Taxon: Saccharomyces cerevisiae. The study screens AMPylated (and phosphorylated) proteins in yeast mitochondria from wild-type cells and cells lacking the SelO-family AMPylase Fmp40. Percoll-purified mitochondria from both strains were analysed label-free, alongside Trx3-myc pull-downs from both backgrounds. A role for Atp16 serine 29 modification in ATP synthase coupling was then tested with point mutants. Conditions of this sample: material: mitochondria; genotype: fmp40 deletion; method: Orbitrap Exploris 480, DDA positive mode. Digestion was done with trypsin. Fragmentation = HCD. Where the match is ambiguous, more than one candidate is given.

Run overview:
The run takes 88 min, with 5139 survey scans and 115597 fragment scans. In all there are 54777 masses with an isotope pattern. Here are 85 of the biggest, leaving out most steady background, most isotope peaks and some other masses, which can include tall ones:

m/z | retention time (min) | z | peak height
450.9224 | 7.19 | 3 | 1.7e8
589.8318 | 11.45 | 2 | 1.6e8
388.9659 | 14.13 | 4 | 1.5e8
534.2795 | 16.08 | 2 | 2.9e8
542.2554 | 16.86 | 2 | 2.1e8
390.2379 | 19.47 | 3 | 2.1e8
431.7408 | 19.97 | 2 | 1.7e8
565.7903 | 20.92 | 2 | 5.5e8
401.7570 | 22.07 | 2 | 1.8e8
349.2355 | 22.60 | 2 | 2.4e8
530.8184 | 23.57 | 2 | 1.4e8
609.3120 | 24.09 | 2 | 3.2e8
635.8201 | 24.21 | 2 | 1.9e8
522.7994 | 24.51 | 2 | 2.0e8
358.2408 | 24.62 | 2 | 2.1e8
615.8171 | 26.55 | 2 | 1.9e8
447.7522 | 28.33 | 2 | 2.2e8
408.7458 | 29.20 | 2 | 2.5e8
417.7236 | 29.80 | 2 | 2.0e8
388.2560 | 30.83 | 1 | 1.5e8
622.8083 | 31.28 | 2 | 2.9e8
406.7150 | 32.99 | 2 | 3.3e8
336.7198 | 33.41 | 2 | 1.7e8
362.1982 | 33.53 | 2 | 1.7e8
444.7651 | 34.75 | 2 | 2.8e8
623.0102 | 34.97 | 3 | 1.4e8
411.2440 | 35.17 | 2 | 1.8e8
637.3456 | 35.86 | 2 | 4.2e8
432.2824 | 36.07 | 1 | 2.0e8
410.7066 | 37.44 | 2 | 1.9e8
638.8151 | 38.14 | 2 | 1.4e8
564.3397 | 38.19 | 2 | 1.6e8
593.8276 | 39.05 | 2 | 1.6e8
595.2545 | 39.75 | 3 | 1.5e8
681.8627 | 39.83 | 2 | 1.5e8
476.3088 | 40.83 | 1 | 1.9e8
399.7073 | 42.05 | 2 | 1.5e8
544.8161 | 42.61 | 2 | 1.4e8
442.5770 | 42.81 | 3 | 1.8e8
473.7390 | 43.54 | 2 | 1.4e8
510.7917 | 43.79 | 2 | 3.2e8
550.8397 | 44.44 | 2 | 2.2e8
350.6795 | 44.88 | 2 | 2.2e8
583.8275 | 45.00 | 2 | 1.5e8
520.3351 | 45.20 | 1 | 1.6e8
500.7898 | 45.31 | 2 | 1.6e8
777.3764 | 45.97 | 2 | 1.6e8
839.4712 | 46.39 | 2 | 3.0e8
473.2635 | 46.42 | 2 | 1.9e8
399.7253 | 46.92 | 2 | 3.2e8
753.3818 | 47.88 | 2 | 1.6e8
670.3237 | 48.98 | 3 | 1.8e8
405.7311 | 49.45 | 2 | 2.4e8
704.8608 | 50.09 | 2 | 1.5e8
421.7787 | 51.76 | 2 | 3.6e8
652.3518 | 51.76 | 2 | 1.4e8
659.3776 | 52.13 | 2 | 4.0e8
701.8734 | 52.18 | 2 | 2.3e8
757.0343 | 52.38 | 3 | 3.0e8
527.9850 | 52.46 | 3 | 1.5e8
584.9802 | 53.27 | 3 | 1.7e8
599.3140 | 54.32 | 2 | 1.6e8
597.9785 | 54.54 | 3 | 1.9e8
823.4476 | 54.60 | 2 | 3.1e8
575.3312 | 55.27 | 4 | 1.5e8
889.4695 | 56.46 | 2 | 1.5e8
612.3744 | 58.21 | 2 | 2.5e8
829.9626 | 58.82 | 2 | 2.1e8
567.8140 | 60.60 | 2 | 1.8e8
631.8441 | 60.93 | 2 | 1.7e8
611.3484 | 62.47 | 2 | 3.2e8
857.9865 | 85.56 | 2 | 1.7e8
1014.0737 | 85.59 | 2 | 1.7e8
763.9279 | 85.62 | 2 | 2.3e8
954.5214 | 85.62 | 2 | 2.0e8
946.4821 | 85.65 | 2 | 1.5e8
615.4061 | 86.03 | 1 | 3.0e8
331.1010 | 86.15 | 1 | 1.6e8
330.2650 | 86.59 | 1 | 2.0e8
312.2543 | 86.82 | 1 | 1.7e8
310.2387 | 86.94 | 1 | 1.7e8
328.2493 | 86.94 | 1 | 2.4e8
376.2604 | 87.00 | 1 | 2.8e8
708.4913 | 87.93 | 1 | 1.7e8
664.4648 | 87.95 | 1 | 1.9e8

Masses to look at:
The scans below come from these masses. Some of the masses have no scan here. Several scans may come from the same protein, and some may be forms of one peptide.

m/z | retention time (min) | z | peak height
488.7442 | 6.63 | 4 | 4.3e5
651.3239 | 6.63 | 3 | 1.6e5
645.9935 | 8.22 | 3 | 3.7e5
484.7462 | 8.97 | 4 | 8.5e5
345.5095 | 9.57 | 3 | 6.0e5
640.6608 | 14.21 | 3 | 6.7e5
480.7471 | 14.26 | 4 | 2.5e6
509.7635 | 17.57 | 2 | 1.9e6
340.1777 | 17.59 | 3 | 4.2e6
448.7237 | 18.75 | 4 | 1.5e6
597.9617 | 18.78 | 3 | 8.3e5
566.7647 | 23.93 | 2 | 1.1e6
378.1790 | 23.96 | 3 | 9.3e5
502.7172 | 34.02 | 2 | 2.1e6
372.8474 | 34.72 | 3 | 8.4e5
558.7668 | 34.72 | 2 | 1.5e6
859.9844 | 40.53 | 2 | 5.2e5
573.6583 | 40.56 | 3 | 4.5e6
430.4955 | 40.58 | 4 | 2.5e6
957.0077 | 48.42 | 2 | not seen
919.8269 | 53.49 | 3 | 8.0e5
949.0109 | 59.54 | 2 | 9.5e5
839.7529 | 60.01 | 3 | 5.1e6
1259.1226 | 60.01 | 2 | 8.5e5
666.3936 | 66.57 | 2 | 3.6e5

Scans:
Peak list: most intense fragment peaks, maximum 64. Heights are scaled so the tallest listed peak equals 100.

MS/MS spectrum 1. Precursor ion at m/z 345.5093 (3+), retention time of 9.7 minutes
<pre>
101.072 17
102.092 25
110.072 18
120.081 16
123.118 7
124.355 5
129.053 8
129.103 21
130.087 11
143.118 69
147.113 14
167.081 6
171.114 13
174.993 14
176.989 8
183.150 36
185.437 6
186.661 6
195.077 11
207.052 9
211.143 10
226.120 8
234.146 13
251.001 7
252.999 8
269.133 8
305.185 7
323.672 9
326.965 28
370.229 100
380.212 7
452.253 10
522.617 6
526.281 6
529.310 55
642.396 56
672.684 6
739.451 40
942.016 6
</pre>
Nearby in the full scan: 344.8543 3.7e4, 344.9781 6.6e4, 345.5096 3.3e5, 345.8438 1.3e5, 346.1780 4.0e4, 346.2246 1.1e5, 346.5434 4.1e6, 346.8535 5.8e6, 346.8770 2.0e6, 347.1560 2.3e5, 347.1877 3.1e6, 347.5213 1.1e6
Putative peptide: QM[Oxidation]LGHFASK
Confidence: secure
Protein: Large ribosomal subunit protein uL3m (MRPL9, P31334)
Explained peaks: 147.113: y_1 | 234.146: y_2 | 305.185: y_3 | 452.253: y_4 | 323.672: y_6²⁺ | 380.212: y_7²⁺ | 129.103: y_1-H2O | 130.087: y_1-NH3 | 101.072: a_1 | 110.072: imm. H | 120.081: imm. F

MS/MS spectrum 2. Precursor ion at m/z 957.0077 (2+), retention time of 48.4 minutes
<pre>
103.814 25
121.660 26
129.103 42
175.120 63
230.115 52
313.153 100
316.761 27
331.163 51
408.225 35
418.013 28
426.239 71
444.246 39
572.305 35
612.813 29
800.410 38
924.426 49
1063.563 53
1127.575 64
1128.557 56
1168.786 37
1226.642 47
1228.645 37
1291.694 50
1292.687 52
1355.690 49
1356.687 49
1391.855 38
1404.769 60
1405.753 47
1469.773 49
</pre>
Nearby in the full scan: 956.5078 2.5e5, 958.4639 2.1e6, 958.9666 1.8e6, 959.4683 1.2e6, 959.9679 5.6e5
Putative peptide: SAATILEVNNVEVIM[Oxidation]HR picked at isotope +1
Confidence: secure
Protein: Large ribosomal subunit protein uL3m (MRPL9, P31334)
Explained peaks: 175.120: y_1 | 572.305: y_4 | 800.410: y_6 | 1127.575: y_9 | 1226.642: y_10 | 1355.690: y_11 | 230.115: b_3 | 331.163: b_4 | 444.246: b_5 | 1404.769: y_12-CH4SO | 313.153: b_4-H2O | 426.239: b_5-H2O | 1356.687: y_11+i

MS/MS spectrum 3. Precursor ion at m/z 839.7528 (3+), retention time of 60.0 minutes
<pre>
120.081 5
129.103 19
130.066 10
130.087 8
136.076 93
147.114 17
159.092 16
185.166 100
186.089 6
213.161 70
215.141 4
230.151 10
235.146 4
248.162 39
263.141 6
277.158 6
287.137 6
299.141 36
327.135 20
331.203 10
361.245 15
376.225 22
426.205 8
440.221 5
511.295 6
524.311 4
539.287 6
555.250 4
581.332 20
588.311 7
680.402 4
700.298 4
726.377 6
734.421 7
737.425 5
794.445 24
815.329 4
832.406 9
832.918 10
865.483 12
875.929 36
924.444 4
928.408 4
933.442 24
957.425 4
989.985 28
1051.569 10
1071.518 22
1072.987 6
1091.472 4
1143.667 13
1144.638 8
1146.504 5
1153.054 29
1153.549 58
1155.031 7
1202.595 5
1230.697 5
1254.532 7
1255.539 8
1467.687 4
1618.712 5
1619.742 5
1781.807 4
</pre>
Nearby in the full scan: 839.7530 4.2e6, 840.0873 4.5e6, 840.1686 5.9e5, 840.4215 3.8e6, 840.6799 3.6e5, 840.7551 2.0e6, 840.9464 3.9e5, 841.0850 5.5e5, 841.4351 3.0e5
Putative peptide: IVYYLDSPDREDWAGGVGYITK
Confidence: secure
Protein: a variant or close relative of NADH-cytochrome b5 reductase 1 (CBR1, P38626)
Explained peaks: 147.114: y_1 | 248.162: y_2 | 361.245: y_3 | 524.311: y_4 | 581.332: y_5 | 680.402: y_6 | 737.425: y_7 | 794.445: y_8 | 865.483: y_9 | 1051.569: y_10 | 726.377: y_13²⁺ | 832.406: y_15²⁺ | 875.929: y_16²⁺ | 933.442: y_17²⁺ | 989.985: y_18²⁺ | 1071.518: y_19²⁺ | 1153.054: y_20²⁺ | 213.161: b_2 | 376.225: b_3 | 539.287: b_4 | 129.103: y_1-H2O | 130.087: y_1-NH3 | 230.151: y_2-H2O | 924.444: y_17-H2O²⁺ | 185.166: a_2 | 511.295: a_4 | 186.089: internal AGG | 215.141: internal IT | 235.146: internal VY-CO | 263.141: internal VY | 277.158: internal YL | 299.141: internal YY-CO | 327.135: internal YY | 426.205: internal VYY | 440.221: internal YYL | 555.250: internal YYLD | 136.076: imm. Y | 159.092: imm. W | 1153.549: y_20²⁺+i

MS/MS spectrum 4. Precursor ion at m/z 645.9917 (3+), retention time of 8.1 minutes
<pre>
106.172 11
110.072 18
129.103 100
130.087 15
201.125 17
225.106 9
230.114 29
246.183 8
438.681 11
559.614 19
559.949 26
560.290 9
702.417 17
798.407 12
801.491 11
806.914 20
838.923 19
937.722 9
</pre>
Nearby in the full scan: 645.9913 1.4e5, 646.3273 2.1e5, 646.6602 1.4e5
Putative peptide: KMPGHM[Oxidation]GNEHVTIQNVK
Confidence: favoured
Alternatives: KM[Oxidation]PGHMGNEHVTIQNVK (outside chance)
The peaks do not settle the modification site.
Protein: Large ribosomal subunit protein uL3m (MRPL9, P31334)
Explained peaks under the best match: 246.183: y_2 | 702.417: y_6 | 801.491: y_7 | 838.923: y_15²⁺ | 559.614: y_15³⁺ | 129.103: y_1-H2O | 130.087: y_1-NH3 | 806.914: y_15-CH4SO²⁺ | 110.072: imm. H | 559.949: y_15³⁺+i

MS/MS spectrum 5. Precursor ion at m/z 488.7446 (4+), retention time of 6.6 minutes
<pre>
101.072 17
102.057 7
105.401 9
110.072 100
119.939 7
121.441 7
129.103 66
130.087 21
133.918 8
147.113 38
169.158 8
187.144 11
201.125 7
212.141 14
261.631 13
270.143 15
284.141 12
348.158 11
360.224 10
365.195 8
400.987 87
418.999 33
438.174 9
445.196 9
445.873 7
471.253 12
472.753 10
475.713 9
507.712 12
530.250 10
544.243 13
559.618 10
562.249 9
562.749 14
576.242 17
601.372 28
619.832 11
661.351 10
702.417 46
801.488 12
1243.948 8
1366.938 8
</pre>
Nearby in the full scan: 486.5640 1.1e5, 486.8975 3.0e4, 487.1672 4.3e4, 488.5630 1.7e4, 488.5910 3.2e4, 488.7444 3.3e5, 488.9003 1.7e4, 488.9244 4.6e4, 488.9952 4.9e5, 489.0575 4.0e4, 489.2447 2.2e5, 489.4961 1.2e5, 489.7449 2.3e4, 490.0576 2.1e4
Putative peptide: KM[Oxidation]PGHM[Oxidation]GNEHVTIQNVK
Confidence: secure
Protein: Large ribosomal subunit protein uL3m (MRPL9, P31334)
Explained peaks: 147.113: y_1 | 360.224: y_3 | 601.372: y_5 | 702.417: y_6 | 801.488: y_7 | 619.832: y_11²⁺ | 559.618: y_15³⁺ | 284.141: b_5²⁺ | 507.712: b_9²⁺ | 576.242: b_10²⁺ | 129.103: y_1-H2O | 130.087: y_1-NH3 | 212.141: b_2-CH4SO | 201.125: internal VT | 438.174: internal GNEH | 101.072: imm. Q | 102.057: imm. E | 110.072: imm. H

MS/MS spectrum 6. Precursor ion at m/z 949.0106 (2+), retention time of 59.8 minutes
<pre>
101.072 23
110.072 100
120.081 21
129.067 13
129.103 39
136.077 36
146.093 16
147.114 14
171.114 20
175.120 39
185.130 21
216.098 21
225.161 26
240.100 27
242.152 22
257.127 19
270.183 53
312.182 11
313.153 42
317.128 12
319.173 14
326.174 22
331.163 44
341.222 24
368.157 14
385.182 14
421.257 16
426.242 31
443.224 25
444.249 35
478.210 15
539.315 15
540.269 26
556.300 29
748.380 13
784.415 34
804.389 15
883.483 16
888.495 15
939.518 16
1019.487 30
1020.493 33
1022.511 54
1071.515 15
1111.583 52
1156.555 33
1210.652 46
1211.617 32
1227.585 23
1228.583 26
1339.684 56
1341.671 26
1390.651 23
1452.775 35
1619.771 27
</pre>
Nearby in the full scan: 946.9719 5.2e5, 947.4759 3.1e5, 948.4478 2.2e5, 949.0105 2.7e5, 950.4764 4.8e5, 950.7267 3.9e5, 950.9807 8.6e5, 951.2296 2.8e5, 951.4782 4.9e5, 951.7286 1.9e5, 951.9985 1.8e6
Putative peptide: SAATILEVNNVEVIMHR picked at isotope +1
Confidence: secure
Protein: Large ribosomal subunit protein uL3m (MRPL9, P31334)
Explained peaks: 175.120: y_1 | 312.182: y_2 | 443.224: y_3 | 556.300: y_4 | 784.415: y_6 | 883.483: y_7 | 1111.583: y_9 | 1210.652: y_10 | 1339.684: y_11 | 1452.775: y_12 | 331.163: b_4 | 444.249: b_5 | 313.153: b_4-H2O | 426.242: b_5-H2O | 539.315: b_6-H2O | 939.518: precursor-H2O²⁺ | 110.072: imm. H

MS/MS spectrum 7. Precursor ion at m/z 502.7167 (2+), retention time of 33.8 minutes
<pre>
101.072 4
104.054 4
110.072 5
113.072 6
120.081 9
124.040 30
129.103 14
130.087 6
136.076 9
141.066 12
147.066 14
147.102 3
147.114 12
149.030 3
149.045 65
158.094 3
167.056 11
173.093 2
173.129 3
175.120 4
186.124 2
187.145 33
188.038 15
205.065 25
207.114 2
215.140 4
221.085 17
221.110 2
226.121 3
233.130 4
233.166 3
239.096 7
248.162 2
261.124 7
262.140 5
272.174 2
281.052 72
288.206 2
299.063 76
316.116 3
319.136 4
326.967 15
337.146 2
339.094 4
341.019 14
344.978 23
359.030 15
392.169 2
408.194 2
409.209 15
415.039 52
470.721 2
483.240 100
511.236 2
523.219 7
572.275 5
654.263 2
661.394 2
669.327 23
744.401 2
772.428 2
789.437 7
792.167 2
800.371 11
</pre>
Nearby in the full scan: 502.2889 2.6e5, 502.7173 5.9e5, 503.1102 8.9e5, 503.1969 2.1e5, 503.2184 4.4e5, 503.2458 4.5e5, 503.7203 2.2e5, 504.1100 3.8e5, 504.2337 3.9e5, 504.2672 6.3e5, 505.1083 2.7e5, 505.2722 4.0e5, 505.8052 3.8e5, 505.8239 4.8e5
Putative peptide: GM[Oxidation]MPYFDK
Confidence: secure
Protein: Large ribosomal subunit protein uL3m (MRPL9, P31334)
Explained peaks: 147.114: y_1 | 262.140: y_2 | 409.209: y_3 | 572.275: y_4 | 669.327: y_5 | 800.371: y_6 | 205.065: b_2 | 129.103: y_1-H2O | 130.087: y_1-NH3 | 141.066: b_2-CH4SO | 470.721: precursor-CH4SO²⁺ | 104.054: imm. M | 120.081: imm. F | 136.076: imm. Y

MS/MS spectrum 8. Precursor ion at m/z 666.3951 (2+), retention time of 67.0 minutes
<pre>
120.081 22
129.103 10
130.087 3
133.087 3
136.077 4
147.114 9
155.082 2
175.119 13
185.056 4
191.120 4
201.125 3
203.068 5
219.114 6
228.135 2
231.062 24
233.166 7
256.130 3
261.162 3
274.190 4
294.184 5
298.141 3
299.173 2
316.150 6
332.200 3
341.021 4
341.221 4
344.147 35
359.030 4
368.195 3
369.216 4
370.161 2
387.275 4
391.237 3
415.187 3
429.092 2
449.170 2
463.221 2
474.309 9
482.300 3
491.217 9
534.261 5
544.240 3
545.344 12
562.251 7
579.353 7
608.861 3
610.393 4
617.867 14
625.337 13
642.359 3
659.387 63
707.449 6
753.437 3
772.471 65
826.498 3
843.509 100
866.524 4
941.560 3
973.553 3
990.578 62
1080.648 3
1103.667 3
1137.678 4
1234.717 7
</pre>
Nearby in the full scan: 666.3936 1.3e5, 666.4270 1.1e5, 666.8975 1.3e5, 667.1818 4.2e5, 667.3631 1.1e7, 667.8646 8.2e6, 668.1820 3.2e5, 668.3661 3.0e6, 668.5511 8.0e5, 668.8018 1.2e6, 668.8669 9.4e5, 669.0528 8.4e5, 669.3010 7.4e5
Putative peptide: PPGTLLKPSFFK
Confidence: secure
Protein: Large ribosomal subunit protein uL3m (MRPL9, P31334)
Explained peaks: 147.114: y_1 | 294.184: y_2 | 625.337: y_5 | 753.437: y_6 | 866.524: y_7 | 1080.648: y_9 | 1137.678: y_10 | 1234.717: y_11 | 617.867: y_11²⁺ | 579.353: b_6 | 707.449: b_7 | 129.103: y_1-H2O | 130.087: y_1-NH3 | 608.861: y_11-H2O²⁺ | 120.081: imm. F

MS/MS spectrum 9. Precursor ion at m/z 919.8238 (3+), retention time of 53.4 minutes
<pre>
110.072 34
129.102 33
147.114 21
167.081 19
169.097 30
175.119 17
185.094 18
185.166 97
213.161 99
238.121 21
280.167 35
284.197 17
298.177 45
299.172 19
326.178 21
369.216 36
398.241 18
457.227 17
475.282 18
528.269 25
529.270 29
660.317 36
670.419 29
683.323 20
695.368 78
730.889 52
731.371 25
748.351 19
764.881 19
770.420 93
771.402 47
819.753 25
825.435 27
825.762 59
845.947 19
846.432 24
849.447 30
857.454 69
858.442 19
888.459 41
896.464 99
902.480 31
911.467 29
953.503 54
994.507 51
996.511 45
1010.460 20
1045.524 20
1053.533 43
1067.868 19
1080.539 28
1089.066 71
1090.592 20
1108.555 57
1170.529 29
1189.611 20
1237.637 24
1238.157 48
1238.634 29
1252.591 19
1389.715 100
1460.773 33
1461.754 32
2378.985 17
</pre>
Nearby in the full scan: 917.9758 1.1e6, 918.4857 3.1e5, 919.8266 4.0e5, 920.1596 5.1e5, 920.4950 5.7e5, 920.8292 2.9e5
Putative peptide: LVAPSIANSITTEAPAINHSPELANAR
Confidence: secure
Protein: Large ribosomal subunit protein uL3m (MRPL9, P31334)
Explained peaks: 175.119: y_1 | 770.420: y_7 | 857.454: y_8 | 994.507: y_9 | 1108.555: y_10 | 1389.715: y_13 | 695.368: y_13²⁺ | 1460.773: y_14 | 730.889: y_14²⁺ | 896.464: y_17²⁺ | 996.511: y_19²⁺ | 1053.533: y_20²⁺ | 1089.066: y_21²⁺ | 1237.637: y_24²⁺ | 825.435: y_24³⁺ | 213.161: b_2 | 284.197: b_3 | 1080.539: y_21-NH3²⁺ | 185.166: a_2 | 167.081: internal PS-H2O | 169.097: internal AP | 185.094: internal PS | 280.167: internal PSI-H2O | 298.177: internal PSI | 299.172: internal IAN | 369.216: internal APSI | 110.072: imm. H | 825.762: y_24³⁺+i

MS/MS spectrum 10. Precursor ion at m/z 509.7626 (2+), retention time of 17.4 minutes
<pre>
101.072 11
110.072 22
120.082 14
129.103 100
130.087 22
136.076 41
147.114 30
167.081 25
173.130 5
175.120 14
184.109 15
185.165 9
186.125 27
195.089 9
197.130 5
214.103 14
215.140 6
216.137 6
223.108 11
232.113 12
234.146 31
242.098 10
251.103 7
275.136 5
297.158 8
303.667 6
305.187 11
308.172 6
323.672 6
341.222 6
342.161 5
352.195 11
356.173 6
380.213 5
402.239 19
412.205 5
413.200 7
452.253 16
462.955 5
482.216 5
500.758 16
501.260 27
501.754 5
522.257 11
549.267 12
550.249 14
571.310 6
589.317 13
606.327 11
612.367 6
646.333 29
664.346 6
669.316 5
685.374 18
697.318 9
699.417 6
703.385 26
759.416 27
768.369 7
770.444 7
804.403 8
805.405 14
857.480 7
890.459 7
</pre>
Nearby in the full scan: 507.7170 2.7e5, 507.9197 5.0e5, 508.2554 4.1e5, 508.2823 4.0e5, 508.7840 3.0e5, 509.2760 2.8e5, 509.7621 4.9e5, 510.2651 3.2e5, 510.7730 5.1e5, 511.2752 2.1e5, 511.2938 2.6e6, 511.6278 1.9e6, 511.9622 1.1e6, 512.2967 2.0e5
Relative to scan 1, the neutral mass is about 16.00 Da lighter. The peaks in common include scan 1's y_1, y_2, y_3, y_4, y_6²⁺ and y_7²⁺.
Putative peptide: QMLGHFASK
Confidence: secure
Protein: Large ribosomal subunit protein uL3m (MRPL9, P31334)
Explained peaks: 147.114: y_1 | 234.146: y_2 | 305.187: y_3 | 452.253: y_4 | 589.317: y_5 | 646.333: y_6 | 323.672: y_6²⁺ | 759.416: y_7 | 380.213: y_7²⁺ | 890.459: y_8 | 129.103: y_1-H2O | 130.087: y_1-NH3 | 216.137: y_2-H2O | 242.098: b_2-H2O | 412.205: b_4-H2O | 549.267: b_5-H2O | 550.249: b_5-NH3 | 275.136: b_5-H2O²⁺ | 697.318: b_6-NH3 | 101.072: a_1 | 232.113: a_2 | 500.758: precursor-H2O²⁺ | 308.172: internal LGH | 356.173: internal HFA | 110.072: imm. H | 120.082: imm. F

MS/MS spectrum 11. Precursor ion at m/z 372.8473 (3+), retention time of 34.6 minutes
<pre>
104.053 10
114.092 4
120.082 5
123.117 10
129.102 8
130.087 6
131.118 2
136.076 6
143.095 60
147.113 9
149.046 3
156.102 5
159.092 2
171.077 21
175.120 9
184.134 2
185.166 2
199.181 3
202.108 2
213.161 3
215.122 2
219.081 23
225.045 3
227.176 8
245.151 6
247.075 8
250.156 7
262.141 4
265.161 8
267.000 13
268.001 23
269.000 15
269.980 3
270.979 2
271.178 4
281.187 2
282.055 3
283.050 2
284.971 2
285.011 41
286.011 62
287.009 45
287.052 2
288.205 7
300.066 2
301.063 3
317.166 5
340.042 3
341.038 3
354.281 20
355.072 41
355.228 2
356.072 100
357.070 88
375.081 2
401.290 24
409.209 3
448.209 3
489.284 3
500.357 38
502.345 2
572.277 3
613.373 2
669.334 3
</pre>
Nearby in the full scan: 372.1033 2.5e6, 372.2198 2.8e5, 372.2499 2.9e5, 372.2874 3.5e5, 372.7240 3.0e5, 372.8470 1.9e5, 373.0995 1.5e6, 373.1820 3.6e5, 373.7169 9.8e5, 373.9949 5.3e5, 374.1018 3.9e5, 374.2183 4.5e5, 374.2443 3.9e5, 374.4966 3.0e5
Relative to scan 7, the neutral mass is about 112.10 Da heavier. Shared peaks include scan 7's y_1, y_2, y_3, y_4 and y_5. Shifted by that mass: scan 7's b_2 to 317.166 (b_3 here).
Putative peptide: KGMMPYFDK
Confidence: probable
Protein: Large ribosomal subunit protein uL3m (MRPL9, P31334)
Explained peaks: 147.113: y_1 | 262.141: y_2 | 409.209: y_3 | 572.277: y_4 | 669.334: y_5 | 317.166: b_3 | 448.209: b_4 | 129.102: y_1-H2O | 130.087: y_1-NH3 | 104.053: imm. M | 120.082: imm. F | 136.076: imm. Y

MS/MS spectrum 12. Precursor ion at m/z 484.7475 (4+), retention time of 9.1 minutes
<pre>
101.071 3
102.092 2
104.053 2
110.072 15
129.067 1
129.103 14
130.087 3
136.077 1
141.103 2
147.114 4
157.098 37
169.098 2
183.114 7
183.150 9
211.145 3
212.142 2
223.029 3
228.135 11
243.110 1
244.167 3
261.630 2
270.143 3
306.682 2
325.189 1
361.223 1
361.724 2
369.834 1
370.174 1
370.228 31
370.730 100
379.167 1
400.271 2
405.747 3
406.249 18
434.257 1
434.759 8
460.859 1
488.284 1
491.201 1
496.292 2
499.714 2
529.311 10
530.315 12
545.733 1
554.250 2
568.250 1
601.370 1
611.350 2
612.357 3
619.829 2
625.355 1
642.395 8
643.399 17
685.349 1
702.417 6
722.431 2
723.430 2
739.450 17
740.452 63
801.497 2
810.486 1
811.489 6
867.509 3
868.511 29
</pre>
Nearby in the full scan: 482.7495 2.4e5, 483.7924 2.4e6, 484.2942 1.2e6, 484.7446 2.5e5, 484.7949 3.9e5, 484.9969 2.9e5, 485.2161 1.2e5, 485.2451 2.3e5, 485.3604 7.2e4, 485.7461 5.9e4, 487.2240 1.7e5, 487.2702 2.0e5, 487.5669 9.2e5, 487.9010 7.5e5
Compared with scan 5, this peptide measures about 15.99 Da lighter. Shared peaks include that scan's y_1, y_5, y_6, y_7 and y_11²⁺. Moved by the same mass, divided by the ion's charge: scan 5's b_9²⁺ to 499.714, b_10²⁺ to 568.250.
Putative peptide: KM[Oxidation]PGHMGNEHVTIQNVK
Confidence: favoured
Alternatives: KMPGHM[Oxidation]GNEHVTIQNVK (outside chance)
The peaks do not settle the modification site.
Protein: Large ribosomal subunit protein uL3m (MRPL9, P31334)
Explained peaks under the best match: 147.114: y_1 | 488.284: y_4 | 601.370: y_5 | 702.417: y_6 | 801.497: y_7 | 619.829: y_11²⁺ | 685.349: y_12²⁺ | 499.714: b_9²⁺ | 568.250: b_10²⁺ | 379.167: b_10³⁺ | 129.103: y_1-H2O | 130.087: y_1-NH3 | 212.142: b_2-CH4SO | 491.201: b_9-NH3²⁺ | 101.071: imm. Q | 104.053: imm. M | 110.072: imm. H

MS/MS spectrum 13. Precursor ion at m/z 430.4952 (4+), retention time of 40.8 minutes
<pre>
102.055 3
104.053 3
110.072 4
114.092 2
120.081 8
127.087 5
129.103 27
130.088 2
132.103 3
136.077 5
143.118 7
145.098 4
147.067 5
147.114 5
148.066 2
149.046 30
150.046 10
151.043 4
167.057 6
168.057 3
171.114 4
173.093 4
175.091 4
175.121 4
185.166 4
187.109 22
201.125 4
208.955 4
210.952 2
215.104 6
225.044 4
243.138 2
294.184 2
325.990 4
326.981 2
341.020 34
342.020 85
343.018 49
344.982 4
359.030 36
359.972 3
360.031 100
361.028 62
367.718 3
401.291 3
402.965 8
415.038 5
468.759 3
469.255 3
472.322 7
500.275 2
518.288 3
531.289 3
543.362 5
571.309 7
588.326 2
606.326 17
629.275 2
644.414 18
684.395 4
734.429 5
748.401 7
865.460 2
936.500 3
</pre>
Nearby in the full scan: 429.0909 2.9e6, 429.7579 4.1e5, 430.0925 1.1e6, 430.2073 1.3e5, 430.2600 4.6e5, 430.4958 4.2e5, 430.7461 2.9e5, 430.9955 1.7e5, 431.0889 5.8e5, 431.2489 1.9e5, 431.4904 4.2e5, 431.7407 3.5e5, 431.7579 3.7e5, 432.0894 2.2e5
Putative peptide: KELEALVAMKPSQFK
Confidence: probable
Protein: NADH-cytochrome b5 reductase 1 (CBR1, P38626)
Explained peaks: 147.114: y_1 | 294.184: y_2 | 606.326: y_5 | 734.429: y_6 | 367.718: y_6²⁺ | 865.460: y_7 | 936.500: y_8 | 468.759: y_8²⁺ | 518.288: y_9²⁺ | 500.275: b_4 | 571.309: b_5 | 684.395: b_6 | 129.103: y_1-H2O | 130.088: y_1-NH3 | 102.055: imm. E | 104.053: imm. M | 120.081: imm. F

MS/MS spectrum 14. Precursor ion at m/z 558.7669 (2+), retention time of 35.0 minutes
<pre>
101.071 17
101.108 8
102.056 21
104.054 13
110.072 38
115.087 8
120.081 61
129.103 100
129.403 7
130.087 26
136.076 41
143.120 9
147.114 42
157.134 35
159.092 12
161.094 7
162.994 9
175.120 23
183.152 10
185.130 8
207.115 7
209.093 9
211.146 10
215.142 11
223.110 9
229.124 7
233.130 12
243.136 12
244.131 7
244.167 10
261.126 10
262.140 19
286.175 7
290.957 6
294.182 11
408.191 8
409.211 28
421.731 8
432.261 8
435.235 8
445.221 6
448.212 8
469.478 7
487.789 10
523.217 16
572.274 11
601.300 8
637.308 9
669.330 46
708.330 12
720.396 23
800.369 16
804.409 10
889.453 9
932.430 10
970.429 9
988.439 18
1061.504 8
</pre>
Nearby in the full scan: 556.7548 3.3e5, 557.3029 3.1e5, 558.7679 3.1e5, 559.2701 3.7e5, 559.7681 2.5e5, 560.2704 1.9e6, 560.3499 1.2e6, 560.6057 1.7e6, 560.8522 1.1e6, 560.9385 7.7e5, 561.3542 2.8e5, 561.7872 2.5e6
The same neutral mass as scan 11, in a different charge state and at about the same time. Shared peaks include scan 11's b_4, y_1, y_2, y_3, y_4 and y_5.
Putative peptide: KGMMPYFDK
Confidence: secure
Protein: Large ribosomal subunit protein uL3m (MRPL9, P31334)
Explained peaks: 147.114: y_1 | 262.140: y_2 | 409.211: y_3 | 572.274: y_4 | 669.330: y_5 | 800.369: y_6 | 988.439: y_8 | 448.212: b_4 | 708.330: b_6 | 970.429: b_8 | 129.103: y_1-H2O | 130.087: y_1-NH3 | 244.131: y_2-H2O | 101.108: a_1 | 104.054: imm. M | 120.081: imm. F | 136.076: imm. Y

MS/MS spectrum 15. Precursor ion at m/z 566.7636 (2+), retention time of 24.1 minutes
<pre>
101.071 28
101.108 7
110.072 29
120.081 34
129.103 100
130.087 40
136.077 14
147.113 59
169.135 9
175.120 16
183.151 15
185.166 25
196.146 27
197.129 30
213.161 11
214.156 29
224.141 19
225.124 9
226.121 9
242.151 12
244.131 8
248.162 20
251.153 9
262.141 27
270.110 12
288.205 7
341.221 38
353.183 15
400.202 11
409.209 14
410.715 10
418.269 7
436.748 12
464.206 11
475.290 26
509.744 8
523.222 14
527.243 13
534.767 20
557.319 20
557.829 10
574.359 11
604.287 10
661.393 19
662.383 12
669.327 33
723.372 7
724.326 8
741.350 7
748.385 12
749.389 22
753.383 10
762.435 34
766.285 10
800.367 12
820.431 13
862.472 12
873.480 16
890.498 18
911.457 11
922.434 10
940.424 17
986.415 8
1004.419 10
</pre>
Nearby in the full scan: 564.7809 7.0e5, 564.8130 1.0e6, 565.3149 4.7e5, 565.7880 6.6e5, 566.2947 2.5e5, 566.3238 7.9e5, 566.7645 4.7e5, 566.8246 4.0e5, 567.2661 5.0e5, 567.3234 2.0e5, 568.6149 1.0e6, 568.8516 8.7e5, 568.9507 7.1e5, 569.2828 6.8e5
Against scan 11, the neutral mass is about 15.99 Da heavier. The peaks in common include that scan's y_1, y_2, y_3 and y_5. Shifted by that mass: that scan's b_4 to 464.206.
Putative peptide: KGM[Oxidation]MPYFDK
Confidence: probable
Alternatives: KGMM[Oxidation]PYFDK (outside chance)
The peaks do not settle the modification site.
Protein: Large ribosomal subunit protein uL3m (MRPL9, P31334)
Explained peaks under the best match: 147.113: y_1 | 262.141: y_2 | 409.209: y_3 | 669.327: y_5 | 800.367: y_6 | 1004.419: y_8 | 464.206: b_4 | 724.326: b_6 | 986.415: b_8 | 129.103: y_1-H2O | 130.087: y_1-NH3 | 244.131: y_2-H2O | 940.424: y_8-CH4SO | 400.202: b_4-CH4SO | 101.108: a_1 | 534.767: precursor-CH4SO²⁺ | 523.222: internal PYFD | 120.081: imm. F | 136.077: imm. Y
Probably co-isolated: QLQTSVGGLTK (2+, m/z 566.32): 242.151: b_2 | 248.162: y_2 | 418.269: y_4 | 475.290: y_5 | 574.359: y_6 | 661.393: y_7 | 762.435: y_8 | 890.498: y_9

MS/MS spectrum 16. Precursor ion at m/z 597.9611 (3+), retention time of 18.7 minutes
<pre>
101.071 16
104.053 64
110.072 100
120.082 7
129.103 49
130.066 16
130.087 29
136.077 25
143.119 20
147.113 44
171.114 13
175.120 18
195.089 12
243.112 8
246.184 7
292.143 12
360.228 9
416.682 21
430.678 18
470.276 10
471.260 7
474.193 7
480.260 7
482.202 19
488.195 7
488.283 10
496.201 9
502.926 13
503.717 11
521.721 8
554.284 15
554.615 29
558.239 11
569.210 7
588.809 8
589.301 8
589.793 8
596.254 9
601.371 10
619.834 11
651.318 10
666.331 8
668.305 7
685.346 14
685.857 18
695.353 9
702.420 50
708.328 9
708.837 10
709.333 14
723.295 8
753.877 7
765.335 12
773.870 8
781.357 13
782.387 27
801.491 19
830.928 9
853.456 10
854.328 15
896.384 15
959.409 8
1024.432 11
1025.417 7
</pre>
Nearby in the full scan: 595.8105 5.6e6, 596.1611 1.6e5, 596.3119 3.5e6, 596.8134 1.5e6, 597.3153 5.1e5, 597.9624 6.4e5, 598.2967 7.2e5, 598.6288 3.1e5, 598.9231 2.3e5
Compared with scan 5, this peptide measures about 160.09 Da lighter. Recurring here: scan 5's y_1, y_3, y_5, y_6, y_7 and y_11²⁺. Moved by the same mass, divided by the ion's charge: scan 5's b_10²⁺ to 496.201 (b_9²⁺ here).
Putative peptide: MPGHMGNEHVTIQNVK
Confidence: secure
Protein: Large ribosomal subunit protein uL3m (MRPL9, P31334)
Explained peaks: 147.113: y_1 | 246.184: y_2 | 360.228: y_3 | 488.283: y_4 | 601.371: y_5 | 702.420: y_6 | 801.491: y_7 | 619.834: y_11²⁺ | 685.346: y_12²⁺ | 753.877: y_13²⁺ | 502.926: y_13³⁺ | 782.387: y_14²⁺ | 830.928: y_15²⁺ | 554.284: y_15³⁺ | 854.328: b_8 | 496.201: b_9²⁺ | 596.254: b_11²⁺ | 129.103: y_1-H2O | 130.087: y_1-NH3 | 470.276: y_4-H2O | 471.260: y_4-NH3 | 773.870: y_14-NH3²⁺ | 708.328: b_13-NH3²⁺ | 765.335: b_14-NH3²⁺ | 195.089: internal GH | 243.112: internal QN | 292.143: internal PGH | 101.071: imm. Q | 104.053: imm. M | 110.072: imm. H | 554.615: y_15³⁺+i

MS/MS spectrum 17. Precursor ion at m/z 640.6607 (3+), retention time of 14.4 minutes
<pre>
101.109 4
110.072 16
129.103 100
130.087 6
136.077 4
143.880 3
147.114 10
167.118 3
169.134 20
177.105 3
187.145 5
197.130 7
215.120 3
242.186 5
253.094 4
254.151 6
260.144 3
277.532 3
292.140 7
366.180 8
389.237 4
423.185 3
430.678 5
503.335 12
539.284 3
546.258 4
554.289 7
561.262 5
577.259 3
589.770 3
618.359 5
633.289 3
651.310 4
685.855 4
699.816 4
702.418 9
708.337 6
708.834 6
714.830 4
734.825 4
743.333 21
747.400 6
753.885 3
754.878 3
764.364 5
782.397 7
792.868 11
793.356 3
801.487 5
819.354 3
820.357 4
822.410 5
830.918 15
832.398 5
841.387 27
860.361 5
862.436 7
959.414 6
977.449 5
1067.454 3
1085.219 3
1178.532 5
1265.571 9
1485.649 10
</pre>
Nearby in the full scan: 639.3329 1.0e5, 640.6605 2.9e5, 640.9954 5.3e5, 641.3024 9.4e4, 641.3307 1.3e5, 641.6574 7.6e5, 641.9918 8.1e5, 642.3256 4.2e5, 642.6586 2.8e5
Relative to scan 5, this peptide measures about 31.99 Da lighter. Shared peaks include that scan's y_1, y_6 and y_7.
Putative peptide: KMPGHMGNEHVTIQNVK
Confidence: probable
Protein: Large ribosomal subunit protein uL3m (MRPL9, P31334)
Explained peaks: 147.114: y_1 | 702.418: y_6 | 801.487: y_7 | 753.885: y_13²⁺ | 782.397: y_14²⁺ | 830.918: y_15²⁺ | 260.144: b_2 | 129.103: y_1-H2O | 130.087: y_1-NH3 | 822.410: y_15-NH3²⁺ | 651.310: b_12-H2O²⁺ | 708.337: b_13-NH3²⁺ | 101.109: a_1 | 110.072: imm. H | 708.834: b_13-NH3²⁺+i

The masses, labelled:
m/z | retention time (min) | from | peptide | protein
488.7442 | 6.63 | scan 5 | KM[Oxidation]PGHM[Oxidation]GNEHVTIQNVK | MRPL9
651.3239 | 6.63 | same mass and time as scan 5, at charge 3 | KM[Oxidation]PGHM[Oxidation]GNEHVTIQNVK | MRPL9
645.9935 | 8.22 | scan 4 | KMPGHM[Oxidation]GNEHVTIQNVK (site uncertain) | MRPL9
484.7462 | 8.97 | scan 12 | KM[Oxidation]PGHMGNEHVTIQNVK (site uncertain) | MRPL9
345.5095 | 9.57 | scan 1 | QM[Oxidation]LGHFASK | MRPL9
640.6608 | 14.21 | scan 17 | KMPGHMGNEHVTIQNVK | MRPL9
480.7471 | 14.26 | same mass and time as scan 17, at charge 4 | KMPGHMGNEHVTIQNVK | MRPL9
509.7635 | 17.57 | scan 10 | QMLGHFASK | MRPL9
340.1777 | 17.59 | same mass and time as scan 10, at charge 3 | QMLGHFASK | MRPL9
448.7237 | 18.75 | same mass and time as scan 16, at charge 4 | MPGHMGNEHVTIQNVK | MRPL9
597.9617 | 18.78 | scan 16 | MPGHMGNEHVTIQNVK | MRPL9
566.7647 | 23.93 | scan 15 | KGM[Oxidation]MPYFDK (site uncertain) | MRPL9
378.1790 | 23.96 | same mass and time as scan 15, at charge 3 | KGM[Oxidation]MPYFDK (site uncertain) | MRPL9
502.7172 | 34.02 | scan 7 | GM[Oxidation]MPYFDK | MRPL9
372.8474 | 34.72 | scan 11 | KGMMPYFDK | MRPL9
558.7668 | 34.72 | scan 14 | KGMMPYFDK | MRPL9
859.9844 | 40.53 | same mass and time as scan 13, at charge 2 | KELEALVAMKPSQFK | CBR1
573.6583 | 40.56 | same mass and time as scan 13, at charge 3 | KELEALVAMKPSQFK | CBR1
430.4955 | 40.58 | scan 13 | KELEALVAMKPSQFK | CBR1
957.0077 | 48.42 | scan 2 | SAATILEVNNVEVIM[Oxidation]HR picked at isotope +1 | MRPL9
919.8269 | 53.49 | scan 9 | LVAPSIANSITTEAPAINHSPELANAR | MRPL9
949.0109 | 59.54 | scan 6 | SAATILEVNNVEVIMHR picked at isotope +1 | MRPL9
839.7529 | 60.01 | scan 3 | IVYYLDSPDREDWAGGVGYITK | a variant or close relative of CBR1
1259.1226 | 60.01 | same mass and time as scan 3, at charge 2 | IVYYLDSPDREDWAGGVGYITK | a variant or close relative of CBR1
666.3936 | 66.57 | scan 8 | PPGTLLKPSFFK | MRPL9

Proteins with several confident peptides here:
- Scans 1, 2, 4, 5, 6, 7, 8, 9, 10, 11, 12, 14, 15, 16 and 17: 8 peptides of Large ribosomal subunit protein uL3m (MRPL9, P31334). These scans cover residues 26-52, 66-74, 80-96, 121-129, 150-161 and 219-235 of its 269 residues.
- Scans 3 and 13: 2 peptides of NADH-cytochrome b5 reductase 1 (CBR1, P38626) or of its close relatives.